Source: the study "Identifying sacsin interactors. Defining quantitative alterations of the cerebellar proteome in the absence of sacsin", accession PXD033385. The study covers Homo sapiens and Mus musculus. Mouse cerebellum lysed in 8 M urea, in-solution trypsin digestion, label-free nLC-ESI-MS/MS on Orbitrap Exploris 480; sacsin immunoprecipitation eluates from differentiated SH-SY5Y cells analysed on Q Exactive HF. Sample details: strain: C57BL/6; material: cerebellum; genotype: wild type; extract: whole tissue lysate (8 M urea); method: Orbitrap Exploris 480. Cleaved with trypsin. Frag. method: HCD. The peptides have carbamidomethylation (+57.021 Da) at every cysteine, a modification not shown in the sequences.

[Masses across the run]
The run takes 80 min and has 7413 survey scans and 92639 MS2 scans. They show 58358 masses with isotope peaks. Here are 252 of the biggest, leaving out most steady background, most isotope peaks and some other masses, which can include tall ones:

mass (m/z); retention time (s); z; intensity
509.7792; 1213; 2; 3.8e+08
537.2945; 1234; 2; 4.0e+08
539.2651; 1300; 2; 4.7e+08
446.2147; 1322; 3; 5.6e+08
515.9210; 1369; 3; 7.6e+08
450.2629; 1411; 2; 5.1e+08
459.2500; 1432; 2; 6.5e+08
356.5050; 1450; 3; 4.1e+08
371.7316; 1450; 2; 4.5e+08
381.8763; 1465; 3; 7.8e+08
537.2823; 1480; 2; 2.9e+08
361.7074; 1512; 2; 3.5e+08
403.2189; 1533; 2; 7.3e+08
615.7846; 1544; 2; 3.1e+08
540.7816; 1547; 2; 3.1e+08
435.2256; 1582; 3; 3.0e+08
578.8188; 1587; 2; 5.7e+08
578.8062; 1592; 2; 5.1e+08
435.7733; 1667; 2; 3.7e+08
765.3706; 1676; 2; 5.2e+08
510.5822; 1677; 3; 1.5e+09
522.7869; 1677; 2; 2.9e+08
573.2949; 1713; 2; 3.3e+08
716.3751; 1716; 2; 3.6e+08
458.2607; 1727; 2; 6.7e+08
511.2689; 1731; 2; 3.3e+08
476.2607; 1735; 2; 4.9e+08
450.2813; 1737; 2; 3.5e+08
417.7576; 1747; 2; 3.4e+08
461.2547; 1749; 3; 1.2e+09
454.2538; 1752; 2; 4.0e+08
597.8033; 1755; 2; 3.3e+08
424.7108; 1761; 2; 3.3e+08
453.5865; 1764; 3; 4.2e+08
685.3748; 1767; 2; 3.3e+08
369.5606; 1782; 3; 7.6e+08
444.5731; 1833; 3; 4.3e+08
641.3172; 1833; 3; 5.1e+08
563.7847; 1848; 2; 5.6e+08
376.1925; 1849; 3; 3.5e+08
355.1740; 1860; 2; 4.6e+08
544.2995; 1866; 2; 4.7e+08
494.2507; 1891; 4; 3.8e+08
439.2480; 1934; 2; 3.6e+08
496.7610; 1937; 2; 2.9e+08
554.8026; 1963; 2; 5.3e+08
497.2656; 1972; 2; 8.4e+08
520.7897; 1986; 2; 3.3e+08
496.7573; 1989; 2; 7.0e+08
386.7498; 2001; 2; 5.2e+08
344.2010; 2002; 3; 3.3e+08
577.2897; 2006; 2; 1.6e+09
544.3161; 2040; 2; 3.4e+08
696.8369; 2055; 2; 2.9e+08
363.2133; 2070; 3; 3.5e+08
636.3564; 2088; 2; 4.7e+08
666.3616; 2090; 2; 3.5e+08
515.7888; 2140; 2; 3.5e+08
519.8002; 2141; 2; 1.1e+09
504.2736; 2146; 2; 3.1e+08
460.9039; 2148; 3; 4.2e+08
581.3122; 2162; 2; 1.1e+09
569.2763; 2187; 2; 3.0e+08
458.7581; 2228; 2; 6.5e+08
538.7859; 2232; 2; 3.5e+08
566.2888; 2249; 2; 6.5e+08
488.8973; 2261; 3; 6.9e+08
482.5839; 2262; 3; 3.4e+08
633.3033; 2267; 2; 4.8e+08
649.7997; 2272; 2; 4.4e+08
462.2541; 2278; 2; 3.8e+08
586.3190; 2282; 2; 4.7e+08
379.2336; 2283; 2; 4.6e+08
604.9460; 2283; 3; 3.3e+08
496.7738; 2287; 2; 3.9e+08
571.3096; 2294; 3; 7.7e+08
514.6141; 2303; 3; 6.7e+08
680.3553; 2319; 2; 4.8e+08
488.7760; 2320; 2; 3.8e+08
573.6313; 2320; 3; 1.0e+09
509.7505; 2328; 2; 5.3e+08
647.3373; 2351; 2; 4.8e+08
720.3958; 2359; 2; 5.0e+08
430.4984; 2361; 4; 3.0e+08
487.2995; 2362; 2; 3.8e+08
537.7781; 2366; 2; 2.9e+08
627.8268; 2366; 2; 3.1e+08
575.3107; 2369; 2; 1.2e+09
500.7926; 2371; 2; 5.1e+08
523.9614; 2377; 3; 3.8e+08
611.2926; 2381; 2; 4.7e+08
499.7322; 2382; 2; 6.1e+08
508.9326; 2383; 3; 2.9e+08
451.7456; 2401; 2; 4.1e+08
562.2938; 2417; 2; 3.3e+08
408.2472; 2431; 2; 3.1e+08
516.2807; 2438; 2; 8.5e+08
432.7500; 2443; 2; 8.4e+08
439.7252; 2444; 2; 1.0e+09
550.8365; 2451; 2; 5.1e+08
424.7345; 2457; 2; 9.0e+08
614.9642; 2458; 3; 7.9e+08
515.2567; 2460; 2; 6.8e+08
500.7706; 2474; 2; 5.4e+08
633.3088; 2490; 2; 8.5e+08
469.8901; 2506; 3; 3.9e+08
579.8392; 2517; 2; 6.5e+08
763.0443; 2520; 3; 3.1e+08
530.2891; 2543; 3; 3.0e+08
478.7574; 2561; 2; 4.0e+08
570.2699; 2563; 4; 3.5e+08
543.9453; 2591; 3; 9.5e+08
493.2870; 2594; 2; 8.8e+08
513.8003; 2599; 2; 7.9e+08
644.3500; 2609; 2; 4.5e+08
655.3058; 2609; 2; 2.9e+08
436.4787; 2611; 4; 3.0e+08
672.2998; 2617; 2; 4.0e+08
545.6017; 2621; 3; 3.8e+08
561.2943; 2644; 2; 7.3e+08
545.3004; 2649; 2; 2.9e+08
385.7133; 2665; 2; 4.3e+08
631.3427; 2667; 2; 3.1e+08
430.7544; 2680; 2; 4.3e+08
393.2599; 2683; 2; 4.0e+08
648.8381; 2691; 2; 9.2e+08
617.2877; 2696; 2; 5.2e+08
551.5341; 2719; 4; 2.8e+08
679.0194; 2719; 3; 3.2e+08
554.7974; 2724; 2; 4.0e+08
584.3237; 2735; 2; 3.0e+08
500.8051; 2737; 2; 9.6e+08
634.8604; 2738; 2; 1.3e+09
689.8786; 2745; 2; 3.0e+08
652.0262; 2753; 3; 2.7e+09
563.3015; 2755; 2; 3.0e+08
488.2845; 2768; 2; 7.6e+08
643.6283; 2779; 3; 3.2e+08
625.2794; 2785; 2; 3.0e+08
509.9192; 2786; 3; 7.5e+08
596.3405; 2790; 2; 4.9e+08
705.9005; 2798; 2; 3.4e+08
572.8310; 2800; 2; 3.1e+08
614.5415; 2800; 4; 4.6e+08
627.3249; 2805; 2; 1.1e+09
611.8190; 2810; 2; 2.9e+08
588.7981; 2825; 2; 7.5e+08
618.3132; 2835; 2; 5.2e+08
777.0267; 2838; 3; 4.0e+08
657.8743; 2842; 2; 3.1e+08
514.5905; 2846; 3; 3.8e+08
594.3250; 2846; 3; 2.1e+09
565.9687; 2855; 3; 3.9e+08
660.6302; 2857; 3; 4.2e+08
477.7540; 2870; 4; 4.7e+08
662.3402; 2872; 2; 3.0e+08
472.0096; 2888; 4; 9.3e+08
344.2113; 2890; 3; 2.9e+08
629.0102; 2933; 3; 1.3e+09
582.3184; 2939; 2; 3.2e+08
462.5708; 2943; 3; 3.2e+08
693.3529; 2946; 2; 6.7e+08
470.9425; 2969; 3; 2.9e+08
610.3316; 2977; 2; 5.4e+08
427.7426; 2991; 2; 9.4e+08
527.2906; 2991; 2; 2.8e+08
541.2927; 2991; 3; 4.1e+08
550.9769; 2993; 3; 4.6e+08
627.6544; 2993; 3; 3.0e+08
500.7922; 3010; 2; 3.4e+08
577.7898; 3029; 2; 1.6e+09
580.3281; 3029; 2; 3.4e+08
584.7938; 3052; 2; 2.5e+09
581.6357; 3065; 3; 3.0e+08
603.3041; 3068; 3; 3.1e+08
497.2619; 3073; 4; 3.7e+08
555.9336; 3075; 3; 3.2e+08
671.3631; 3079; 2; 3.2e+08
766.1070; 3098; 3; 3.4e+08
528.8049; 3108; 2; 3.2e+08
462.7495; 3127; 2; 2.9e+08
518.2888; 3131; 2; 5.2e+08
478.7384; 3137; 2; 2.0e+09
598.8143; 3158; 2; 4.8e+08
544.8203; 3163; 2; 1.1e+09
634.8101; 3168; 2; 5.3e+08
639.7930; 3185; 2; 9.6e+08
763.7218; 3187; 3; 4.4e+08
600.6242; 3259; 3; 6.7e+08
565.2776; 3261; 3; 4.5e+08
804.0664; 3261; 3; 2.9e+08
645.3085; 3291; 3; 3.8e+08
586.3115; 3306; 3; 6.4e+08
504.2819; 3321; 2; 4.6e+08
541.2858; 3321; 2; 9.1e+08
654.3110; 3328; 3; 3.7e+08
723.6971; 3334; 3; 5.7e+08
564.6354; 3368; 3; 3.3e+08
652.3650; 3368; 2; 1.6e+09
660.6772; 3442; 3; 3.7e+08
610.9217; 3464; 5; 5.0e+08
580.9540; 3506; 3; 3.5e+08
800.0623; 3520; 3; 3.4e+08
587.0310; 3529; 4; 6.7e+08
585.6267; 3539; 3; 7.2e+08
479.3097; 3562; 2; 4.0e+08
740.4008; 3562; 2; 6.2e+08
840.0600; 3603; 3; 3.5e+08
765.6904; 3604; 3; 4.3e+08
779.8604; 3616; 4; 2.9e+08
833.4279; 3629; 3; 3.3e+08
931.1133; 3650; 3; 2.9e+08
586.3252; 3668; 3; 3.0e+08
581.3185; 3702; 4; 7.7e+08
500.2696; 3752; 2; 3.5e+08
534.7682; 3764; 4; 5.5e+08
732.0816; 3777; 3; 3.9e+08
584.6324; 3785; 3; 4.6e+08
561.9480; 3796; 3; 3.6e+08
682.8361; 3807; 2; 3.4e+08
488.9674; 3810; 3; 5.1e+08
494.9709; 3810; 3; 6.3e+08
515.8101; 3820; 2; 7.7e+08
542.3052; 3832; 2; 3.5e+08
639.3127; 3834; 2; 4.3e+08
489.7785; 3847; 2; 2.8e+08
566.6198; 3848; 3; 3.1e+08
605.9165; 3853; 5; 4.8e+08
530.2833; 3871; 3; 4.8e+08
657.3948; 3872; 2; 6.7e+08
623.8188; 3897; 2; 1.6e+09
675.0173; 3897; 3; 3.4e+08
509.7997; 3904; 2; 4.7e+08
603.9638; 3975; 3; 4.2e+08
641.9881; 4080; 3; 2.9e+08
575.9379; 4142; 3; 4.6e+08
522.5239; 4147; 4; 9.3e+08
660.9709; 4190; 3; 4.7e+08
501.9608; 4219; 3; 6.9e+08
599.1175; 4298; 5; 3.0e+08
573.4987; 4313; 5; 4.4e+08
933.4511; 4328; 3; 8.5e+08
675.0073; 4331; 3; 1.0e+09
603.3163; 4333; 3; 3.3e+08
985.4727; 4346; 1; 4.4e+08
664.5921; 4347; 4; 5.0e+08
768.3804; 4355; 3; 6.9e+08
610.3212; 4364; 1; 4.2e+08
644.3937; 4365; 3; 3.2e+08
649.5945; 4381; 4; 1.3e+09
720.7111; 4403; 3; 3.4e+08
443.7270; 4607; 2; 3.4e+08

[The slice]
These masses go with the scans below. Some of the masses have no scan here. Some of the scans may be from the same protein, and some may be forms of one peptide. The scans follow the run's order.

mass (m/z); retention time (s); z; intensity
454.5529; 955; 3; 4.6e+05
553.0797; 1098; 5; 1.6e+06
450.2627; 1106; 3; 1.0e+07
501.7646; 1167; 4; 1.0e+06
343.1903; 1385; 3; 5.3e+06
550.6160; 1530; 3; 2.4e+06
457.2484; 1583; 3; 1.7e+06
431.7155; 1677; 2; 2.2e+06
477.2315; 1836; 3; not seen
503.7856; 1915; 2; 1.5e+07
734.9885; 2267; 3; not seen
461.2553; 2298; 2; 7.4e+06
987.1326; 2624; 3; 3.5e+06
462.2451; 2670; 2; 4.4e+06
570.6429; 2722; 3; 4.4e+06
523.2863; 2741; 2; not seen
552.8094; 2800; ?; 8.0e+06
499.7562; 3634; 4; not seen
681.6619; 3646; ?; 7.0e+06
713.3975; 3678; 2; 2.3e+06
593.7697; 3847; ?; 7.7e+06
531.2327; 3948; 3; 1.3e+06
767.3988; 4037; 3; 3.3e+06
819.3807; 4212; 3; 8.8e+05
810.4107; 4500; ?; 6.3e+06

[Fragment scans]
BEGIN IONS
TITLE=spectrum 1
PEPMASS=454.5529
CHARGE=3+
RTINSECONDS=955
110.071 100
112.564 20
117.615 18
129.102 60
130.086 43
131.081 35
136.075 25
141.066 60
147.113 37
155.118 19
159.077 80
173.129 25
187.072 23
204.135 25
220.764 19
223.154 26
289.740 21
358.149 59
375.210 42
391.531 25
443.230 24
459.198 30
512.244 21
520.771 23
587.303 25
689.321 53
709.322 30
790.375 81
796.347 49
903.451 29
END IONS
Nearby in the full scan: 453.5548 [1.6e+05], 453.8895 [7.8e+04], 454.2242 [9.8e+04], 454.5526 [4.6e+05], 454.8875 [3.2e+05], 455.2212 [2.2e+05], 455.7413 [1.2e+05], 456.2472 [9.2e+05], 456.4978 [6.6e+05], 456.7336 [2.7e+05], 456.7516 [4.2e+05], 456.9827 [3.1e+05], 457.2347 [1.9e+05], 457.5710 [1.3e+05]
Candidate: TGYHITGGNEQGK
Posterior probability: 0.99
Close rivals: nothing close
Assigned peaks: imm(H) (110.07), y1-H2O (129.10), y1-NH3 (130.09), a2 (131.08), imm(Y) (136.08), b2-H2O (141.07), y1 (147.11), b2 (159.08), y2 (204.14), int. GYH (358.15), y4-H2O (443.23), b4 (459.20), y10-NH3²⁺ (512.24), y7 (689.32), y8 (790.38), y9 (903.45)

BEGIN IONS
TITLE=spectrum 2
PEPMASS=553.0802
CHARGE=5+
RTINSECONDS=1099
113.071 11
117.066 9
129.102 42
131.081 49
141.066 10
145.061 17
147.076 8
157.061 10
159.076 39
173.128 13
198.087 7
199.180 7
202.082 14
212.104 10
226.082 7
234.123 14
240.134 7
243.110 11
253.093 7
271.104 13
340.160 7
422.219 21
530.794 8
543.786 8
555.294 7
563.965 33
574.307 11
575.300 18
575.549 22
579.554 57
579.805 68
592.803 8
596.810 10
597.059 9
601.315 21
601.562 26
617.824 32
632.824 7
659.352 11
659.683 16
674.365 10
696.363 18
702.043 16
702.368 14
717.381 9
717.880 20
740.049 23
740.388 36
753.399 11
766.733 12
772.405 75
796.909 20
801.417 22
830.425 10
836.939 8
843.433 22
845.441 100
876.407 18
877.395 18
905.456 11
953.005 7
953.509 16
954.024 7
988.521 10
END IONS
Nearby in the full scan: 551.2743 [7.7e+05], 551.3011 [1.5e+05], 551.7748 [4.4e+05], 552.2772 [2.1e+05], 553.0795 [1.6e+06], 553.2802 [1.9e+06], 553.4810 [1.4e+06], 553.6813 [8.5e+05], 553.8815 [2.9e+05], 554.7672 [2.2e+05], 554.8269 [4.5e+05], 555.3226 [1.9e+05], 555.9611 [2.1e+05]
Candidate: ASGGSSPNQASKPSASLSSHNRPPVQGR
Posterior probability: 0.99
Close rivals: nothing close
Assigned peaks: int. SG-CO (117.07), a2 (131.08), b2-H2O (141.07), int. SG (145.06), b2 (159.08), b3-H2O (198.09), int. SGG (202.08), int. PN (212.10), int. NQ (243.11), int. PNQ (340.16), y9²⁺ (530.79), y16³⁺ (563.97), y10²⁺ (574.31), y11²⁺ (617.82), y19³⁺ (659.35), y19³⁺ iso1 (659.68), y12²⁺ (674.37), y20³⁺ (702.04), y13²⁺ (717.88), y21³⁺ (740.05), y21³⁺ iso1 (740.39), y14²⁺ (753.40), y22³⁺ (772.41), y15²⁺ (796.91), y23³⁺ (801.42), y24³⁺ (830.43), y16²⁺ (845.44), y18²⁺ (953.01), y18²⁺ iso1 (953.51), y19²⁺ (988.52)

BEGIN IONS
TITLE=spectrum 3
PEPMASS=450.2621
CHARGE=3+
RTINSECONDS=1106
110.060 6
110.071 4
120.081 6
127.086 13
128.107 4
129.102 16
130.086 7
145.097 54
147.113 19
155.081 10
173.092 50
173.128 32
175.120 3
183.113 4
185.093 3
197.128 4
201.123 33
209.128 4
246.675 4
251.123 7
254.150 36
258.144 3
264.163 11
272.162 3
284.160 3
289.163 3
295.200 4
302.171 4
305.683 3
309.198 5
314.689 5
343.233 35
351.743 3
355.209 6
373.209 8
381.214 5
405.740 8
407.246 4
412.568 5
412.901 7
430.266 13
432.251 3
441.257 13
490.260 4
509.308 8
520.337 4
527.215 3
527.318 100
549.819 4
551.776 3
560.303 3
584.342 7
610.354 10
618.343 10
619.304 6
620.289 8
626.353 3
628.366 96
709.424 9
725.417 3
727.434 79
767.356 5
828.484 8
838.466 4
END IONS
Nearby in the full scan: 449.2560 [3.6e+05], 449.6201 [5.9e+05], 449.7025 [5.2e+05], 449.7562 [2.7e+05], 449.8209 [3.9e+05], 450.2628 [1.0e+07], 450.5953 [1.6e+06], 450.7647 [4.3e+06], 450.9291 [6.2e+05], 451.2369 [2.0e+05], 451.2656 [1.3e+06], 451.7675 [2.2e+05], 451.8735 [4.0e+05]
Candidate: LHRIPIESQQK
Posterior probability: 0.90
Close rivals: nothing close
Assigned peaks: imm(H) (110.07), y1-H2O (129.10), y1-NH3 (130.09), y1 (147.11), y2-NH3 (258.14), b5²⁺ (309.20), b3 (407.25), y10³⁺ (412.57), y10³⁺ iso1 (412.90), b7²⁺ (430.27), y4 (490.26), b4 (520.34), y9²⁺ (549.82), y10²⁺ (618.34), y5 (619.30)

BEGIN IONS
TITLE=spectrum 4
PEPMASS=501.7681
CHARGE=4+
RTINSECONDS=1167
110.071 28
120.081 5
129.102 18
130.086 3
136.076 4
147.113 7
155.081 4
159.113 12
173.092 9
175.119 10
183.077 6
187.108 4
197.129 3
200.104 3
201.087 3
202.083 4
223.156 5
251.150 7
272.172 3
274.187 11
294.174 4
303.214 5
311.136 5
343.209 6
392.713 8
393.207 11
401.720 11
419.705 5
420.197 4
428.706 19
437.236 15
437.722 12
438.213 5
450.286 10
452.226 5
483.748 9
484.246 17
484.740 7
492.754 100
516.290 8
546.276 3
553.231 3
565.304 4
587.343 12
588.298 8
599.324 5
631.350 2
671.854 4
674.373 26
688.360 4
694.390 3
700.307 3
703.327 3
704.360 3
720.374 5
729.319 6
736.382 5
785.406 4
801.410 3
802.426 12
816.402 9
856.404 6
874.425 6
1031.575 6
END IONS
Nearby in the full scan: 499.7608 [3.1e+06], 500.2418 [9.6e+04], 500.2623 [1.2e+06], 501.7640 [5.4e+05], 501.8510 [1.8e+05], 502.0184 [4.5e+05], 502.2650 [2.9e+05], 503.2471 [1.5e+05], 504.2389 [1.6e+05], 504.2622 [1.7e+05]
Candidate: HLSNLPSSHPVVHQQPAR
Posterior probability: 0.99
Close rivals: nothing close
Assigned peaks: imm(H) (110.07), y1 (175.12), a2 (223.16), b2 (251.15), y3 (343.21), b4 (452.23), y9²⁺ (516.29), b5 (565.30), y5 (599.32), y12²⁺ (671.85), y13²⁺ (720.37), y6 (736.38), y9 (1031.58)

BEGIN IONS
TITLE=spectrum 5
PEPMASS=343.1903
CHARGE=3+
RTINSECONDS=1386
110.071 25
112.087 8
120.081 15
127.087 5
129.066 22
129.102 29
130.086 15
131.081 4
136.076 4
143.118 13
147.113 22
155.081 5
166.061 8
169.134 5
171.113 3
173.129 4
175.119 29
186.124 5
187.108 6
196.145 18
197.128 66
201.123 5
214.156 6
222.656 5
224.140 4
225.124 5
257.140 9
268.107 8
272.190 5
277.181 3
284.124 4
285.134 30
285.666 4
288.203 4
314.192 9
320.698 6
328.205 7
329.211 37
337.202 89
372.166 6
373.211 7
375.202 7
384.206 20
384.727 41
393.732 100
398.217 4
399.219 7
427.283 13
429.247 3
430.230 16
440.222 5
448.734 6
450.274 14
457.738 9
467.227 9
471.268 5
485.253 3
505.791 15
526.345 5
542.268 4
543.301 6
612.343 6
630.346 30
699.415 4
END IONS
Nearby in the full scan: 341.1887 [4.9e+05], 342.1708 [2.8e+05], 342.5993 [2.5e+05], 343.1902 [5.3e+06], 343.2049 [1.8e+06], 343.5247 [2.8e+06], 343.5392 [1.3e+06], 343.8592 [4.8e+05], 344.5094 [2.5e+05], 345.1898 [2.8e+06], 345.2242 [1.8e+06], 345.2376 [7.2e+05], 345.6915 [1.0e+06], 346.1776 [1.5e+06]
Candidate: IFHSLGPEK
Posterior probability: 0.99
Close rivals: nothing close
Assigned peaks: imm(H) (110.07), imm(F) (120.08), y1-H2O (129.10), y1-NH3 (130.09), y1 (147.11), y3²⁺ (187.11), int. GPE (284.12), int. FHS (372.17), y3 (373.21), y7-H2O²⁺ (375.20), y7²⁺ (384.21), b3 (398.22), y4 (430.23), y8-H2O²⁺ (448.73), y8²⁺ (457.74), b4 (485.25), y6-H2O (612.34), y6 (630.35)

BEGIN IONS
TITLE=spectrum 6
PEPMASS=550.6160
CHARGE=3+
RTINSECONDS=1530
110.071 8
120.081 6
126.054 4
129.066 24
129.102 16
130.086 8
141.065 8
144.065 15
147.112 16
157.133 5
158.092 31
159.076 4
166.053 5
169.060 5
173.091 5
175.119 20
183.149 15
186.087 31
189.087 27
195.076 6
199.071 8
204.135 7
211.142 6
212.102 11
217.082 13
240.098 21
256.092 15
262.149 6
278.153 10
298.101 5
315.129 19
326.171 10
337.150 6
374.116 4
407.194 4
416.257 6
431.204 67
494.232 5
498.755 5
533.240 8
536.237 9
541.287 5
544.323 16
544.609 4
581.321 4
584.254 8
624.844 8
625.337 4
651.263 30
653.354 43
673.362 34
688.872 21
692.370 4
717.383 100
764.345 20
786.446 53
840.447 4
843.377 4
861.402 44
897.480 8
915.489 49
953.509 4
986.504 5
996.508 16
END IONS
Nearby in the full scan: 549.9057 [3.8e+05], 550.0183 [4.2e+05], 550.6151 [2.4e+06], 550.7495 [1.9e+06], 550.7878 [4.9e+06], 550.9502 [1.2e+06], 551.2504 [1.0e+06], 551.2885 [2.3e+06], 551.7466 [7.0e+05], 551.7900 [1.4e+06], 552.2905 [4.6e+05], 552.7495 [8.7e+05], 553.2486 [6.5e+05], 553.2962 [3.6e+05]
Candidate: DTGAGSIREAGGAFGKR
Posterior probability: 0.90
Close rivals: nothing close
Assigned peaks: imm(F) (120.08), y1-NH3 (158.09), y1 (175.12), a2 (189.09), b2-H2O (199.07), b2 (217.08), b3-H2O (256.09), precursor-H2O³⁺ (544.61), y12²⁺ (624.84), y13²⁺ (653.35), y14²⁺ (688.87), y15²⁺ (717.38)
Likely co-fragmented peptide: NAELEQQLR (2+, m/z 550.79): b2 (186.09), b3 (315.13), y4 (544.32), y5 (673.36), y6 (786.45), y7 (915.49)

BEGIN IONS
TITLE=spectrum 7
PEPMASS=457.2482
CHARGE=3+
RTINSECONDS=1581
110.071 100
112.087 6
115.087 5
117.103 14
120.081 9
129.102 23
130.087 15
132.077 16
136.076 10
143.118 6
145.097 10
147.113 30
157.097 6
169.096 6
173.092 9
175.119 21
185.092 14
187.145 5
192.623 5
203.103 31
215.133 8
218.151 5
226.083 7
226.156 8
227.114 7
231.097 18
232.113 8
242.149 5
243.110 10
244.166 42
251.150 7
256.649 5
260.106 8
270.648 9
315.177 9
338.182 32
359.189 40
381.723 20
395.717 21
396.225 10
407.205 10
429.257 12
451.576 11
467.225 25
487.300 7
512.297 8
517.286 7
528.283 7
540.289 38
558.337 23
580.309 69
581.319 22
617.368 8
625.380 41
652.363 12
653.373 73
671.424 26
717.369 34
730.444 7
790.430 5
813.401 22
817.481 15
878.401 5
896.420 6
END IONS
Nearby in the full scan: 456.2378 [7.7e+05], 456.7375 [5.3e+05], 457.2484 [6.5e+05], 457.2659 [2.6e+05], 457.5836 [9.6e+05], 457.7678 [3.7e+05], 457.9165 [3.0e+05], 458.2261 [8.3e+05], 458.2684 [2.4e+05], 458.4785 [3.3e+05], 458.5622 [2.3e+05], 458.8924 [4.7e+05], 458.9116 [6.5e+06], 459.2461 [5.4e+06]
Candidate: SRAPQLHLEYR
Posterior probability: 0.99
Close rivals: nothing close
Assigned peaks: imm(H) (110.07), imm(R-NH3) (112.09), imm(Y) (136.08), int. AP (169.10), y1 (175.12), b2-NH3 (227.11), int. QL (242.15), int. LH (251.15), b5²⁺ (270.65), b3 (315.18), y2 (338.18), y5²⁺ (359.19), b7²⁺ (395.72), precursor-NH3³⁺ (451.58), y3 (467.23), a5 (512.30), y8²⁺ (528.28), b5 (540.29), y4 (580.31), a6 (625.38), b6 (653.37), y5 (717.37), b7 (790.43)

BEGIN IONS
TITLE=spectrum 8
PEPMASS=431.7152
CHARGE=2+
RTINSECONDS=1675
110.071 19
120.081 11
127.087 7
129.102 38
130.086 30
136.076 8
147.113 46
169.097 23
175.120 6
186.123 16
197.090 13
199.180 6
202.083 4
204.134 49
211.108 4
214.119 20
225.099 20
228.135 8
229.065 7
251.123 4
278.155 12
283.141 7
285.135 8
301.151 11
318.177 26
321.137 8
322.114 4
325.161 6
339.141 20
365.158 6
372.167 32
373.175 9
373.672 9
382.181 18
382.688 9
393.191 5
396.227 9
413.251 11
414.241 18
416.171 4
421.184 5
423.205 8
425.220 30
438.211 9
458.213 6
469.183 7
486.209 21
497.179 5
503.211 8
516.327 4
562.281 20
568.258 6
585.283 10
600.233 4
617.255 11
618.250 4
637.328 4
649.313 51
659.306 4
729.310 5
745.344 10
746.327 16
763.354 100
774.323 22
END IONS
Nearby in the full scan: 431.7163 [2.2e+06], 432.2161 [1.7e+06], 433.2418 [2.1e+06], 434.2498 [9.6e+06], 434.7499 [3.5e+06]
Candidate: VNSHFMK
Posterior probability: 0.99
Close rivals: nothing close
Assigned peaks: imm(H) (110.07), imm(F) (120.08), y1-H2O (129.10), y1-NH3 (130.09), y1 (147.11), a2 (186.12), b2-NH3 (197.09), int. NS (202.08), b2 (214.12), int. SH (225.10), y2 (278.16), b3-H2O (283.14), int. HF (285.14), b3 (301.15), y5²⁺ (325.16), int. NSH (339.14), int. SHF (372.17), y6-H2O²⁺ (373.18), y6-NH3²⁺ (373.67), y6²⁺ (382.18), b4-NH3 (421.18), precursor-NH3²⁺ (423.21), y3 (425.22), b4 (438.21), int. NSHF (486.21), int. SHFM (503.21), y4 (562.28), b5-NH3 (568.26), b5 (585.28), y5 (649.31), y6-H2O (745.34), y6-NH3 (746.33), y6 (763.35)

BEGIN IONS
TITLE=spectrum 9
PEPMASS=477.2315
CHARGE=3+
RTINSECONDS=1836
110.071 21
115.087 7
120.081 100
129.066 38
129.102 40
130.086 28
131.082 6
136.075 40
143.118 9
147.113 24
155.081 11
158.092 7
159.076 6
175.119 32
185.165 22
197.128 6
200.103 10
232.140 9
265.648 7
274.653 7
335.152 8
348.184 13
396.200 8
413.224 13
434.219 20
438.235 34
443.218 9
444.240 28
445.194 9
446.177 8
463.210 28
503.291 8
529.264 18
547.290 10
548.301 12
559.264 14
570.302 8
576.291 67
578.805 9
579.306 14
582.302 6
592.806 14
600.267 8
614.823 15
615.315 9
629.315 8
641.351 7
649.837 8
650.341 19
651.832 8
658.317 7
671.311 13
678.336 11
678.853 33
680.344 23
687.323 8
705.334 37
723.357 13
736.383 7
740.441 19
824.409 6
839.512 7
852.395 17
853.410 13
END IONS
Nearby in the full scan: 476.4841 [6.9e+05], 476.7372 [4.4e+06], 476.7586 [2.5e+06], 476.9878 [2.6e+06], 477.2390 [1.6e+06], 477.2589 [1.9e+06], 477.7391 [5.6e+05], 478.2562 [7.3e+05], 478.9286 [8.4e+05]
Candidate: QRQYFELQCR via the M+2 peak
Posterior probability: 0.90
Close rivals: nothing close
Assigned peaks: imm(F) (120.08), imm(Y) (136.08), y1-NH3 (158.09), y1 (175.12), y2 (335.15), b3-NH3 (396.20), b3 (413.22), y3-H2O (445.19), y3-NH3 (446.18), y3 (463.21), b4-NH3 (559.26), b4 (576.29), y5-H2O (687.32), y5 (705.33), b5 (723.36), a6 (824.41), b6 (852.40)

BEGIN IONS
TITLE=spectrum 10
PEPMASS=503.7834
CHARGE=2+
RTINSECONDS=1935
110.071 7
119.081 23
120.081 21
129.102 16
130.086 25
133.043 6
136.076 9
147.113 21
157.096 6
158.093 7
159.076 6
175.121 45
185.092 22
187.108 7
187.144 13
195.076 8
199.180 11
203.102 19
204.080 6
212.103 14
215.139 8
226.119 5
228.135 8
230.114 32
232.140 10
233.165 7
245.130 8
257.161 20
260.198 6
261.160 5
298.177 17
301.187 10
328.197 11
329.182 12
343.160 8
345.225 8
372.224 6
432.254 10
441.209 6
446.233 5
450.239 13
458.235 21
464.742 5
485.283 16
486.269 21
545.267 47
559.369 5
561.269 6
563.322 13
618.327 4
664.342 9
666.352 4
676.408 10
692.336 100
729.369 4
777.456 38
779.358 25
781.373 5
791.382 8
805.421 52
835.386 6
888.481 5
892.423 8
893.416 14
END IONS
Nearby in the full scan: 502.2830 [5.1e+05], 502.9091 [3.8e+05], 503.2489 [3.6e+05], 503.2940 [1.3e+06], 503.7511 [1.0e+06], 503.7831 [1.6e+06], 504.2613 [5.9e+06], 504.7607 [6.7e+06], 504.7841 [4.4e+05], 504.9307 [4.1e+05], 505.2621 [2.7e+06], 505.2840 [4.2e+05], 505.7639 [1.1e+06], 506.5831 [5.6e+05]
Candidate: TQTIITAMK
Posterior probability: 0.99
Close rivals: nothing close
Assigned peaks: y1-H2O (129.10), y1-NH3 (130.09), y1 (147.11), b2-H2O (212.10), b2 (230.11), y4 (450.24), y5 (563.32), y6 (676.41), y7 (777.46), y8-NH3 (888.48)
Likely co-fragmented peptide: TTIFSPEGR (2+, m/z 504.26): y1 (175.12), b2 (203.10), y2 (232.14), y4 (458.24), y5 (545.27), y6 (692.34), y7 (805.42)

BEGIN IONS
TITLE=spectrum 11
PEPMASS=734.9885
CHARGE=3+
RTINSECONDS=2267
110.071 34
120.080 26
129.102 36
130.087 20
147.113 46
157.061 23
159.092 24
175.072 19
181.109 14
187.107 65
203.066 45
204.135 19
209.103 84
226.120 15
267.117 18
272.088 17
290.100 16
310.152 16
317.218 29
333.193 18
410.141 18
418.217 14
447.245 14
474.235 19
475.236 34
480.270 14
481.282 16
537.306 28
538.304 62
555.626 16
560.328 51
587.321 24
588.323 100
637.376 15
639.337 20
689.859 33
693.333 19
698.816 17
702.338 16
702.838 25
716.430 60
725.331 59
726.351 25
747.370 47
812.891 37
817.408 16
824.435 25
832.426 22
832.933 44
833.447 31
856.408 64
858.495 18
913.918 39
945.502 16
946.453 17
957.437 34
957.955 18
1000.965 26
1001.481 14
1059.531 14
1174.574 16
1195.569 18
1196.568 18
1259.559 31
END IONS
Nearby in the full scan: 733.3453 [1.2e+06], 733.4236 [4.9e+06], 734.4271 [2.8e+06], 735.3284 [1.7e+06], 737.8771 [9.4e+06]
Candidate: SDSSDSMDTGAGSIREAGGAFGK
Posterior probability: 0.90
Close rivals: nothing close
Assigned peaks: imm(F) (120.08), y1-H2O (129.10), y1-NH3 (130.09), y1 (147.11), a2 (175.07), y2-NH3 (187.11), b2 (203.07), y2 (204.14), b3-H2O (272.09), b3 (290.10), y3-H2O (333.19), y14²⁺ (639.34), y15²⁺ (689.86), y16²⁺ (747.37), y17²⁺ (812.89), y18²⁺ (856.41), y19²⁺ (913.92), y20²⁺ (957.44), y21²⁺ (1000.97)

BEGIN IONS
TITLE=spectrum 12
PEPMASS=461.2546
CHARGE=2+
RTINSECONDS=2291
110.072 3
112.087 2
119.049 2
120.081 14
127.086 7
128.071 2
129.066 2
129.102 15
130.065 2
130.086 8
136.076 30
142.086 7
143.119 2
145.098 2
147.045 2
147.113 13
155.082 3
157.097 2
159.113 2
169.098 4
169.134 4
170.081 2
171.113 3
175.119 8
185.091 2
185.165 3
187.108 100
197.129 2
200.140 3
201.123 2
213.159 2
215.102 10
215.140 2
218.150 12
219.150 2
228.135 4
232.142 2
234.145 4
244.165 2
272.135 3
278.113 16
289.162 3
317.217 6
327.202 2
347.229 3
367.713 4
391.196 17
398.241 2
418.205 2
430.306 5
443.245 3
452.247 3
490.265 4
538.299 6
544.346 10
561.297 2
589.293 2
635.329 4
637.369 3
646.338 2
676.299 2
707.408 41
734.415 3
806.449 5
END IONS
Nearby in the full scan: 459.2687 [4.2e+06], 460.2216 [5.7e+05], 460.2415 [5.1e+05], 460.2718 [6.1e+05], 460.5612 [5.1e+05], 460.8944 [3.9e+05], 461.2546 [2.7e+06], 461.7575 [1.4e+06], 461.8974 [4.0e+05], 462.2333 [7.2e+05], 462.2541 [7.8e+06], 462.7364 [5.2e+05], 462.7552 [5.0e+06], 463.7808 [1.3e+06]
Candidate: DVYNLVAK
Posterior probability: 0.99
Close rivals: nothing close
Assigned peaks: y1-H2O (129.10), y1-NH3 (130.09), imm(Y) (136.08), int. VA-CO (143.12), y1 (147.11), int. VA (171.11), int. LV-CO (185.17), a2 (187.11), y2-H2O (200.14), y2-NH3 (201.12), int. LV (213.16), b2 (215.10), y2 (218.15), int. NL (228.14), int. YN (278.11), y3 (317.22), int. NLV (327.20), int. YNL (391.20), int. NLVA (398.24), y4 (430.31), precursor-H2O²⁺ (452.25), int. VYNL (490.27), y5 (544.35), y6 (707.41)

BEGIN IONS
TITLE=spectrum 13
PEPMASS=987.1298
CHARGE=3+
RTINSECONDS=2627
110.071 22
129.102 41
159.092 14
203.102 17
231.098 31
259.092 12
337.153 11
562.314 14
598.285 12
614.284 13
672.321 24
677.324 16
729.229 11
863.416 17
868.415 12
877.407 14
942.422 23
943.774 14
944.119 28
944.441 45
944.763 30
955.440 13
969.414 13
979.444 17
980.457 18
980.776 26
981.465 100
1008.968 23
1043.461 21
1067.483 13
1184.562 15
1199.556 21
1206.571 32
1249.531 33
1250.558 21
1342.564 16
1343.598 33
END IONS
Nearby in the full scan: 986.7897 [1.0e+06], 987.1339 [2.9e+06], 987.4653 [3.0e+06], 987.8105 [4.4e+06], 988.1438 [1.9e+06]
Candidate: ESRLPEDDERPPEEYDQPWEWKK via the M+1 peak
Posterior probability: 0.80
Close rivals: nothing close
Assigned peaks: y1-H2O (129.10), imm(W) (159.09), b10²⁺ (614.28), b8 (942.42), y22³⁺ (943.77), y14²⁺ (944.44), precursor-H2O³⁺ (980.78), y15²⁺ (1008.97), b17²⁺ (1043.46), b20²⁺ (1249.53), b21²⁺ (1342.56)

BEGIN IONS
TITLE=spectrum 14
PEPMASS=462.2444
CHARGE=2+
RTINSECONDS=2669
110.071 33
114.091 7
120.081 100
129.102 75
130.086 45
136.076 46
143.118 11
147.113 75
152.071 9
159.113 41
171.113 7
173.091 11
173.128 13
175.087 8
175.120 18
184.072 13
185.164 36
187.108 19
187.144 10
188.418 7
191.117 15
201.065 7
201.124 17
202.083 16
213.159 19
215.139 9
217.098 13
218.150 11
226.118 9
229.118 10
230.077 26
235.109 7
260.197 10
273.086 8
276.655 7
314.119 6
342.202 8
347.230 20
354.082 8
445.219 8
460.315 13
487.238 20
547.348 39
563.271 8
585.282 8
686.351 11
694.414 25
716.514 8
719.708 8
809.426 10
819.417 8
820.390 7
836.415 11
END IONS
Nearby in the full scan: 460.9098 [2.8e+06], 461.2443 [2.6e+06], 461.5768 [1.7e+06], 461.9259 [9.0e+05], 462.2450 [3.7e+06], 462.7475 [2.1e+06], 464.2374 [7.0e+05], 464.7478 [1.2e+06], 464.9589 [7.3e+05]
Candidate: NDFSLSLK
Posterior probability: 0.99
Close rivals: nothing close
Assigned peaks: imm(F) (120.08), y1-H2O (129.10), y1-NH3 (130.09), y1 (147.11), a2 (202.08), b2 (230.08), y2 (260.20), y3 (347.23), y4 (460.32), y5 (547.35), y6 (694.41)

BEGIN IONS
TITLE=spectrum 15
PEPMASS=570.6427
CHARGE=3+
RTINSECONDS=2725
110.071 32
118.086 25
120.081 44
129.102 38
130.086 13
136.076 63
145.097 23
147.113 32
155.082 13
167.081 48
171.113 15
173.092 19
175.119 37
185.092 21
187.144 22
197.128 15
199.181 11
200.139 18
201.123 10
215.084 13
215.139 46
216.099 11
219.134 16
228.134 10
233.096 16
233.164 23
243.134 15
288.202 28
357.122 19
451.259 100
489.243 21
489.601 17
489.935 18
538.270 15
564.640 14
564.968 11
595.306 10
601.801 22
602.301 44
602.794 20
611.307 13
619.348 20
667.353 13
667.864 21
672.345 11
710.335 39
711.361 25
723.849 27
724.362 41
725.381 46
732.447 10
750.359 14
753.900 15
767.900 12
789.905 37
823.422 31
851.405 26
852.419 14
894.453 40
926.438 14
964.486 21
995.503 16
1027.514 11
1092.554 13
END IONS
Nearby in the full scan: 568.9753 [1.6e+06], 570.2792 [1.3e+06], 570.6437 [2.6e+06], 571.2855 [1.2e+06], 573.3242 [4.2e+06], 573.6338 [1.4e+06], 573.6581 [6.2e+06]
Candidate: LEDSRYGRLPFSIR via the M+1 peak
Posterior probability: 0.55
Close rivals: nothing close
Assigned peaks: imm(F) (120.08), imm(Y) (136.08), y1 (175.12), a2 (215.14), b2 (243.13), y2 (288.20), y11³⁺ (451.26), b8²⁺ (489.24), y12³⁺ (489.60), y12³⁺ iso1 (489.94), precursor-NH3³⁺ (564.64), y5 (619.35), y11-NH3²⁺ (667.86), b12²⁺ (711.36), y12-NH3²⁺ (725.38), y6 (732.45), b13²⁺ (767.90), y13-NH3²⁺ (789.91)

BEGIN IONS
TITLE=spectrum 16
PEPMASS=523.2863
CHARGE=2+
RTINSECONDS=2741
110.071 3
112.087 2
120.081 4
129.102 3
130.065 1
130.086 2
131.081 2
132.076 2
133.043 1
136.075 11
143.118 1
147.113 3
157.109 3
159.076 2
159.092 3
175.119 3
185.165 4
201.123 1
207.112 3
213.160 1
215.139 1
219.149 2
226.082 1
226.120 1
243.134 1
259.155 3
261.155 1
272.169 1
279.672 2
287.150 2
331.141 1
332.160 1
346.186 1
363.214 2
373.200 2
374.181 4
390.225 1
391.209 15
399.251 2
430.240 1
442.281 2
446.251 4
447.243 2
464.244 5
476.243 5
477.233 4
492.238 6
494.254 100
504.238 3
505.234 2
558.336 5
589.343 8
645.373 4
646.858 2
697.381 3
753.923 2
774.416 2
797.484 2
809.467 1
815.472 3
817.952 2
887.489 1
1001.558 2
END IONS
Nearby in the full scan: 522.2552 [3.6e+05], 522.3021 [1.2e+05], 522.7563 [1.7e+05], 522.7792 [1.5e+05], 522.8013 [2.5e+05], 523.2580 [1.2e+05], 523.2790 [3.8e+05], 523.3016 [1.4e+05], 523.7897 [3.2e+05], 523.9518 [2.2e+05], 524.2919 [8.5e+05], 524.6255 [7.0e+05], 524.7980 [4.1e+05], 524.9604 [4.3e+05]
Candidate: SALEVVWNK
Posterior probability: 0.90
Close rivals: nothing close
Assigned peaks: y1-H2O (129.10), y1-NH3 (130.09), a2 (131.08), y1 (147.11), b2 (159.08), imm(W) (159.09), y2 (261.16), y5 (645.37), y6 (774.42)

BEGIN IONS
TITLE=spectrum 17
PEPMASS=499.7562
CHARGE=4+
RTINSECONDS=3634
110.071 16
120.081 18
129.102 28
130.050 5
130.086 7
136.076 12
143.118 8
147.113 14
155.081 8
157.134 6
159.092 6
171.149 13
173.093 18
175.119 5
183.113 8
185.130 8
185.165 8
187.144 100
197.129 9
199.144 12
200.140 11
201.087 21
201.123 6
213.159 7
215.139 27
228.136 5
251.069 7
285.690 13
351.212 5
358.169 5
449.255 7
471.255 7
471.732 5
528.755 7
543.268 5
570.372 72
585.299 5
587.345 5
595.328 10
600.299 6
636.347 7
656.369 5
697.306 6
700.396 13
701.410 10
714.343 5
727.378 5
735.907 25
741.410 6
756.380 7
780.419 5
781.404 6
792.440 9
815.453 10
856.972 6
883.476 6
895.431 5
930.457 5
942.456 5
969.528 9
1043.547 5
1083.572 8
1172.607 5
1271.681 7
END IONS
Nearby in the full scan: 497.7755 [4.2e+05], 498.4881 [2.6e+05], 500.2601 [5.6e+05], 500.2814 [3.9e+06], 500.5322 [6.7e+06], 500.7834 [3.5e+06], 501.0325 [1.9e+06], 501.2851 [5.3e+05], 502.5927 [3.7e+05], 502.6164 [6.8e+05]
Candidate: KNDIENILNWNVMQHK
Posterior probability: 0.99
Close rivals: nothing close
Assigned peaks: imm(H) (110.07), y1-H2O (129.10), y1-NH3 (130.09), y1 (147.11), imm(W) (159.09), b3 (358.17), b4 (471.26), y7²⁺ (471.73), y8²⁺ (528.76), y4 (543.27), y9²⁺ (585.30), b5 (600.30), b6-NH3 (697.31), b6 (714.34), b12²⁺ (727.38), y6 (756.38), y7 (942.46)

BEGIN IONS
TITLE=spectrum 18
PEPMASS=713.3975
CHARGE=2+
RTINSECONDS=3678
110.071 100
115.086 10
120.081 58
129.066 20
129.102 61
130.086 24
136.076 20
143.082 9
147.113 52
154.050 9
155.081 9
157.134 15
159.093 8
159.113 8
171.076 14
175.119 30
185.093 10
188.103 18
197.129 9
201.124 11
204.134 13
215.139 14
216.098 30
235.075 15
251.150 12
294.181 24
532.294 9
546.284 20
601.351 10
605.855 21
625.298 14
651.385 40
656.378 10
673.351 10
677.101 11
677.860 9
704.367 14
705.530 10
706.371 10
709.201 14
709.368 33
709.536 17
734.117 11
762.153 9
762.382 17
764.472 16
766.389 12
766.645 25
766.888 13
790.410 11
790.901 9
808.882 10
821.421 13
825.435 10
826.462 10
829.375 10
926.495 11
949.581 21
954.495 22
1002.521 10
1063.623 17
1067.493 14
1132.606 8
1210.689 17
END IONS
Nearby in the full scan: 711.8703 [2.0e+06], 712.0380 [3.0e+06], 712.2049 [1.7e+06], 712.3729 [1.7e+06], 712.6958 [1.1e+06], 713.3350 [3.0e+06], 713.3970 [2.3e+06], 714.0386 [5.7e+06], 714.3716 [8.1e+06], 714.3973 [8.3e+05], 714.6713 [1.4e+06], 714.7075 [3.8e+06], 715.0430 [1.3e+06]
Candidate: NTFNGKLPFLFK
Posterior probability: 0.99
Close rivals: nothing close
Assigned peaks: imm(F) (120.08), y1-H2O (129.10), y1-NH3 (130.09), y1 (147.11), a2 (188.10), b2 (216.10), y2 (294.18), y10²⁺ (605.86), y5 (651.39), y11²⁺ (656.38), y6 (764.47), y8 (949.58), b9-NH3 (1002.52), y9 (1063.62), b10 (1132.61), y10 (1210.69)

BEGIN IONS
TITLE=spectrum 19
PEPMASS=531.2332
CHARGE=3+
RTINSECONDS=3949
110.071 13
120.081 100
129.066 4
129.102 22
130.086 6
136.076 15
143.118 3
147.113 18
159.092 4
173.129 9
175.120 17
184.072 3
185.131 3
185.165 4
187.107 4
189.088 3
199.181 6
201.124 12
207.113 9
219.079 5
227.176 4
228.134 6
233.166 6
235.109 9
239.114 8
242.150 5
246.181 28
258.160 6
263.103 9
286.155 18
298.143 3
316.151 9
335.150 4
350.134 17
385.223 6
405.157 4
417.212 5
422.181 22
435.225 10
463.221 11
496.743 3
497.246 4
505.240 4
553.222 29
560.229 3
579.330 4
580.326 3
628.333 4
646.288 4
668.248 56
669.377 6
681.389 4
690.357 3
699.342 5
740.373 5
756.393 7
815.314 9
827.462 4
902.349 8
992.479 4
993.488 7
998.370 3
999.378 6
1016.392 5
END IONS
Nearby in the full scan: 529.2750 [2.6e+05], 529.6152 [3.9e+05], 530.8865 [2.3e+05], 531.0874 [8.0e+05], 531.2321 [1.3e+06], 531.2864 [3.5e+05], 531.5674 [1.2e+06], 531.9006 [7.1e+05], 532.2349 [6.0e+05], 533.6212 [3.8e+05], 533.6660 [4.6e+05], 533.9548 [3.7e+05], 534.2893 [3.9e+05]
Candidate: ISDFLNSFDMSCR
Posterior probability: 0.99
Close rivals: nothing close
Assigned peaks: imm(F) (120.08), a2 (173.13), y1 (175.12), b2 (201.12), int. SF-CO (207.11), int. MS (219.08), int. LN (228.13), int. SF (235.11), int. DF (263.10), b3-H2O (298.14), b3 (316.15), y2 (335.15), int. SDF (350.13), y3-NH3 (405.16), y3 (422.18), a4 (435.23), b4 (463.22), y4 (553.22), y5 (668.25), b6 (690.36), y6 (815.31), y7 (902.35), y8-H2O (998.37), y8-NH3 (999.38), y8 (1016.39)

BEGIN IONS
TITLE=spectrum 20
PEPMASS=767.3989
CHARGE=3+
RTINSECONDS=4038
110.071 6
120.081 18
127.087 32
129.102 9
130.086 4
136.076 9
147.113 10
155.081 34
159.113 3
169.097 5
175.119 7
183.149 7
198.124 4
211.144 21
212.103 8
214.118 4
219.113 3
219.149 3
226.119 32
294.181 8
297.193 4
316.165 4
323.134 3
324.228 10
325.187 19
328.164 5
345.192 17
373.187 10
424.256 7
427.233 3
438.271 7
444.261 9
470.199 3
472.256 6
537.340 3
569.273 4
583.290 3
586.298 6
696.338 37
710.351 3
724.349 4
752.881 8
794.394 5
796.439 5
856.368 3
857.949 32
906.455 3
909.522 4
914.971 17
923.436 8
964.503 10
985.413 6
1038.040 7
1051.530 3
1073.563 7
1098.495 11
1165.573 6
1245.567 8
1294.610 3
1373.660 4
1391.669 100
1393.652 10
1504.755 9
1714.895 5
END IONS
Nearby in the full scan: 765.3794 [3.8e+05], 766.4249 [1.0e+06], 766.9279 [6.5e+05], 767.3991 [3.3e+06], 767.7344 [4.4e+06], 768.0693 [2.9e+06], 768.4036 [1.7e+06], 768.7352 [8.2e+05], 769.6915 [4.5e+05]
Candidate: GPAFVNPLIPENKEEEELFK
Posterior probability: 0.99
Close rivals: nothing close
Assigned peaks: imm(F) (120.08), a2 (127.09), y1-H2O (129.10), y1-NH3 (130.09), y1 (147.11), b2 (155.08), int. PA (169.10), int. PL-CO (183.15), a3 (198.12), int. PL (211.14), int. NP (212.10), int. VN (214.12), int. AF (219.11), b3 (226.12), y2 (294.18), int. PAF (316.17), int. PLI (324.23), int. NPL (325.19), a4 (345.19), b4 (373.19), int. VNPL (424.26), int. NPLI (438.27), a5 (444.26), b5 (472.26), b6-NH3 (569.27), y9²⁺ (583.29), b6 (586.30), y11²⁺ (696.34), y12²⁺ (752.88), y6 (794.39), b8 (796.44), y14²⁺ (857.95), y15-NH3²⁺ (906.46), b9 (909.52), y15²⁺ (914.97), y7 (923.44), y16²⁺ (964.50), y17²⁺ (1038.04), y8 (1051.53), y18²⁺ (1073.56), y9 (1165.57), y10 (1294.61), y11-H2O (1373.66), y11 (1391.67), y12 (1504.76), y14 (1714.90)

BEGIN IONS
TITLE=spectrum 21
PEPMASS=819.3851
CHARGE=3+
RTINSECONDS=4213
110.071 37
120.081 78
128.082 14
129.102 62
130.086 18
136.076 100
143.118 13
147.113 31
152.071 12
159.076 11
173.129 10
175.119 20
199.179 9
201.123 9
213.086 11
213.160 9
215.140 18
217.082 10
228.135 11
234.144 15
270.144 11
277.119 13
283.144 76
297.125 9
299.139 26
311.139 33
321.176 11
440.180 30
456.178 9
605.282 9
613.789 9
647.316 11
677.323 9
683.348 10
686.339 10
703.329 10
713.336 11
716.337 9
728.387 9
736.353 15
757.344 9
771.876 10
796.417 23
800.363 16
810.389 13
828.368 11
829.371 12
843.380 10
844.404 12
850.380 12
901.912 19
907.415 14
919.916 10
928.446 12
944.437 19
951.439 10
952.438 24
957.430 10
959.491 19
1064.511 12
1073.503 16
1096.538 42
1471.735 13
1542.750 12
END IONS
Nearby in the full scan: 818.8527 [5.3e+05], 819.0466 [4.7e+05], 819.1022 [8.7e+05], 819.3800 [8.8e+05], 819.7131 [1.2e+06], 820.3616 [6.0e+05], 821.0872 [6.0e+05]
Candidate: YFEITDEPPFVHYLNTFSSK with a sodium ion in place of a proton (+21.982 Da); the site is not settled
Posterior probability: 0.90
Close rivals: nothing close
Assigned peaks: imm(H) (110.07), imm(F) (120.08), y1-H2O (129.10), y1-NH3 (130.09), imm(Y) (136.08), y1 (147.11), int. IT (215.14), int. TD (217.08), int. LN (228.14), y2 (234.14), int. FE (277.12), a2 (283.14), b2 (311.14), y3 (321.18), b3 (440.18), y7 (796.42), y14²⁺ (844.40), y15²⁺ (901.91), b15²⁺ (944.44), y16²⁺ (952.44), y8 (959.49), y18-H2O²⁺ (1064.51), y18²⁺ (1073.50), y9 (1096.54)

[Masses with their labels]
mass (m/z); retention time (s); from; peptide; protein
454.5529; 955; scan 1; TGYHITGGNEQGK; Fat2
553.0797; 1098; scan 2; ASGGSSPNQASKPSASLSSHNRPPVQGR; Syn3
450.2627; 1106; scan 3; LHRIPIESQQK; Amer2
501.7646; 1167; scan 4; HLSNLPSSHPVVHQQPAR; Amer2
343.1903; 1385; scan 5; IFHSLGPEK; Syn3
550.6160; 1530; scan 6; DTGAGSIREAGGAFGKR; Atp5if1
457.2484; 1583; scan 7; SRAPQLHLEYR; Csnk1g3 (or a close relative)
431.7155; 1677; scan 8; VNSHFMK; Ndufab1
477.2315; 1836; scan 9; QRQYFELQCR via the M+2 peak; Taok2
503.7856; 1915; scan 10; TQTIITAMK; Unc13c
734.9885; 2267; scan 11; SDSSDSMDTGAGSIREAGGAFGK; Atp5if1
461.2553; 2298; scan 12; DVYNLVAK; Fat2
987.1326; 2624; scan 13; ESRLPEDDERPPEEYDQPWEWKK via the M+1 peak (uncertain); SHF, if the peptide is right
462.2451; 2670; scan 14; NDFSLSLK; SHF
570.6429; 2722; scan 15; LEDSRYGRLPFSIR via the M+1 peak (uncertain); Aco1, if the peptide is right
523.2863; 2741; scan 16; SALEVVWNK; Unc13c
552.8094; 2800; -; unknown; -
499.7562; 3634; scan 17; KNDIENILNWNVMQHK; Aco1
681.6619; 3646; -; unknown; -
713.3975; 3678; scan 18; NTFNGKLPFLFK; Mpi
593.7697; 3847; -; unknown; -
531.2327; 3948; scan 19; ISDFLNSFDMSCR; Brk1
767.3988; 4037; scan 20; GPAFVNPLIPENKEEEELFK; Acot9
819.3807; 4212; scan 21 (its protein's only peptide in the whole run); YFEITDEPPFVHYLNTFSSK + a sodium ion in place of a proton (+21.982 Da) (site open); CORO6 (rests on one peptide)
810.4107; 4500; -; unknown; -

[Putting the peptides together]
- Scans 1 and 12: 2 peptides of Protocadherin Fat 2 (Fat2, Q5F226). These scans cover residues 3081-3088 and 3253-3265 of its 4351 residues.
- Scans 2 and 5: 2 peptides of Synapsin-3 (Syn3, Q8JZP2). These scans cover residues 213-221 and 489-516 of its 579 residues.
- Scans 3 and 4: 2 peptides of APC membrane recruitment protein 2 (Amer2, Q8CCJ4). These scans cover residues 494-504 and 615-632 of its 672 residues.
- Scans 6 and 11: 2 peptides of ATPase inhibitor, mitochondrial (Atp5if1, O35143). These scans cover residues 27-50 of its 106 residues.
- Scans 10 and 16: 2 peptides of Protein unc-13 homolog C (Unc13c, Q8K0T7). These scans cover residues 802-810 and 1160-1168 of its 2210 residues.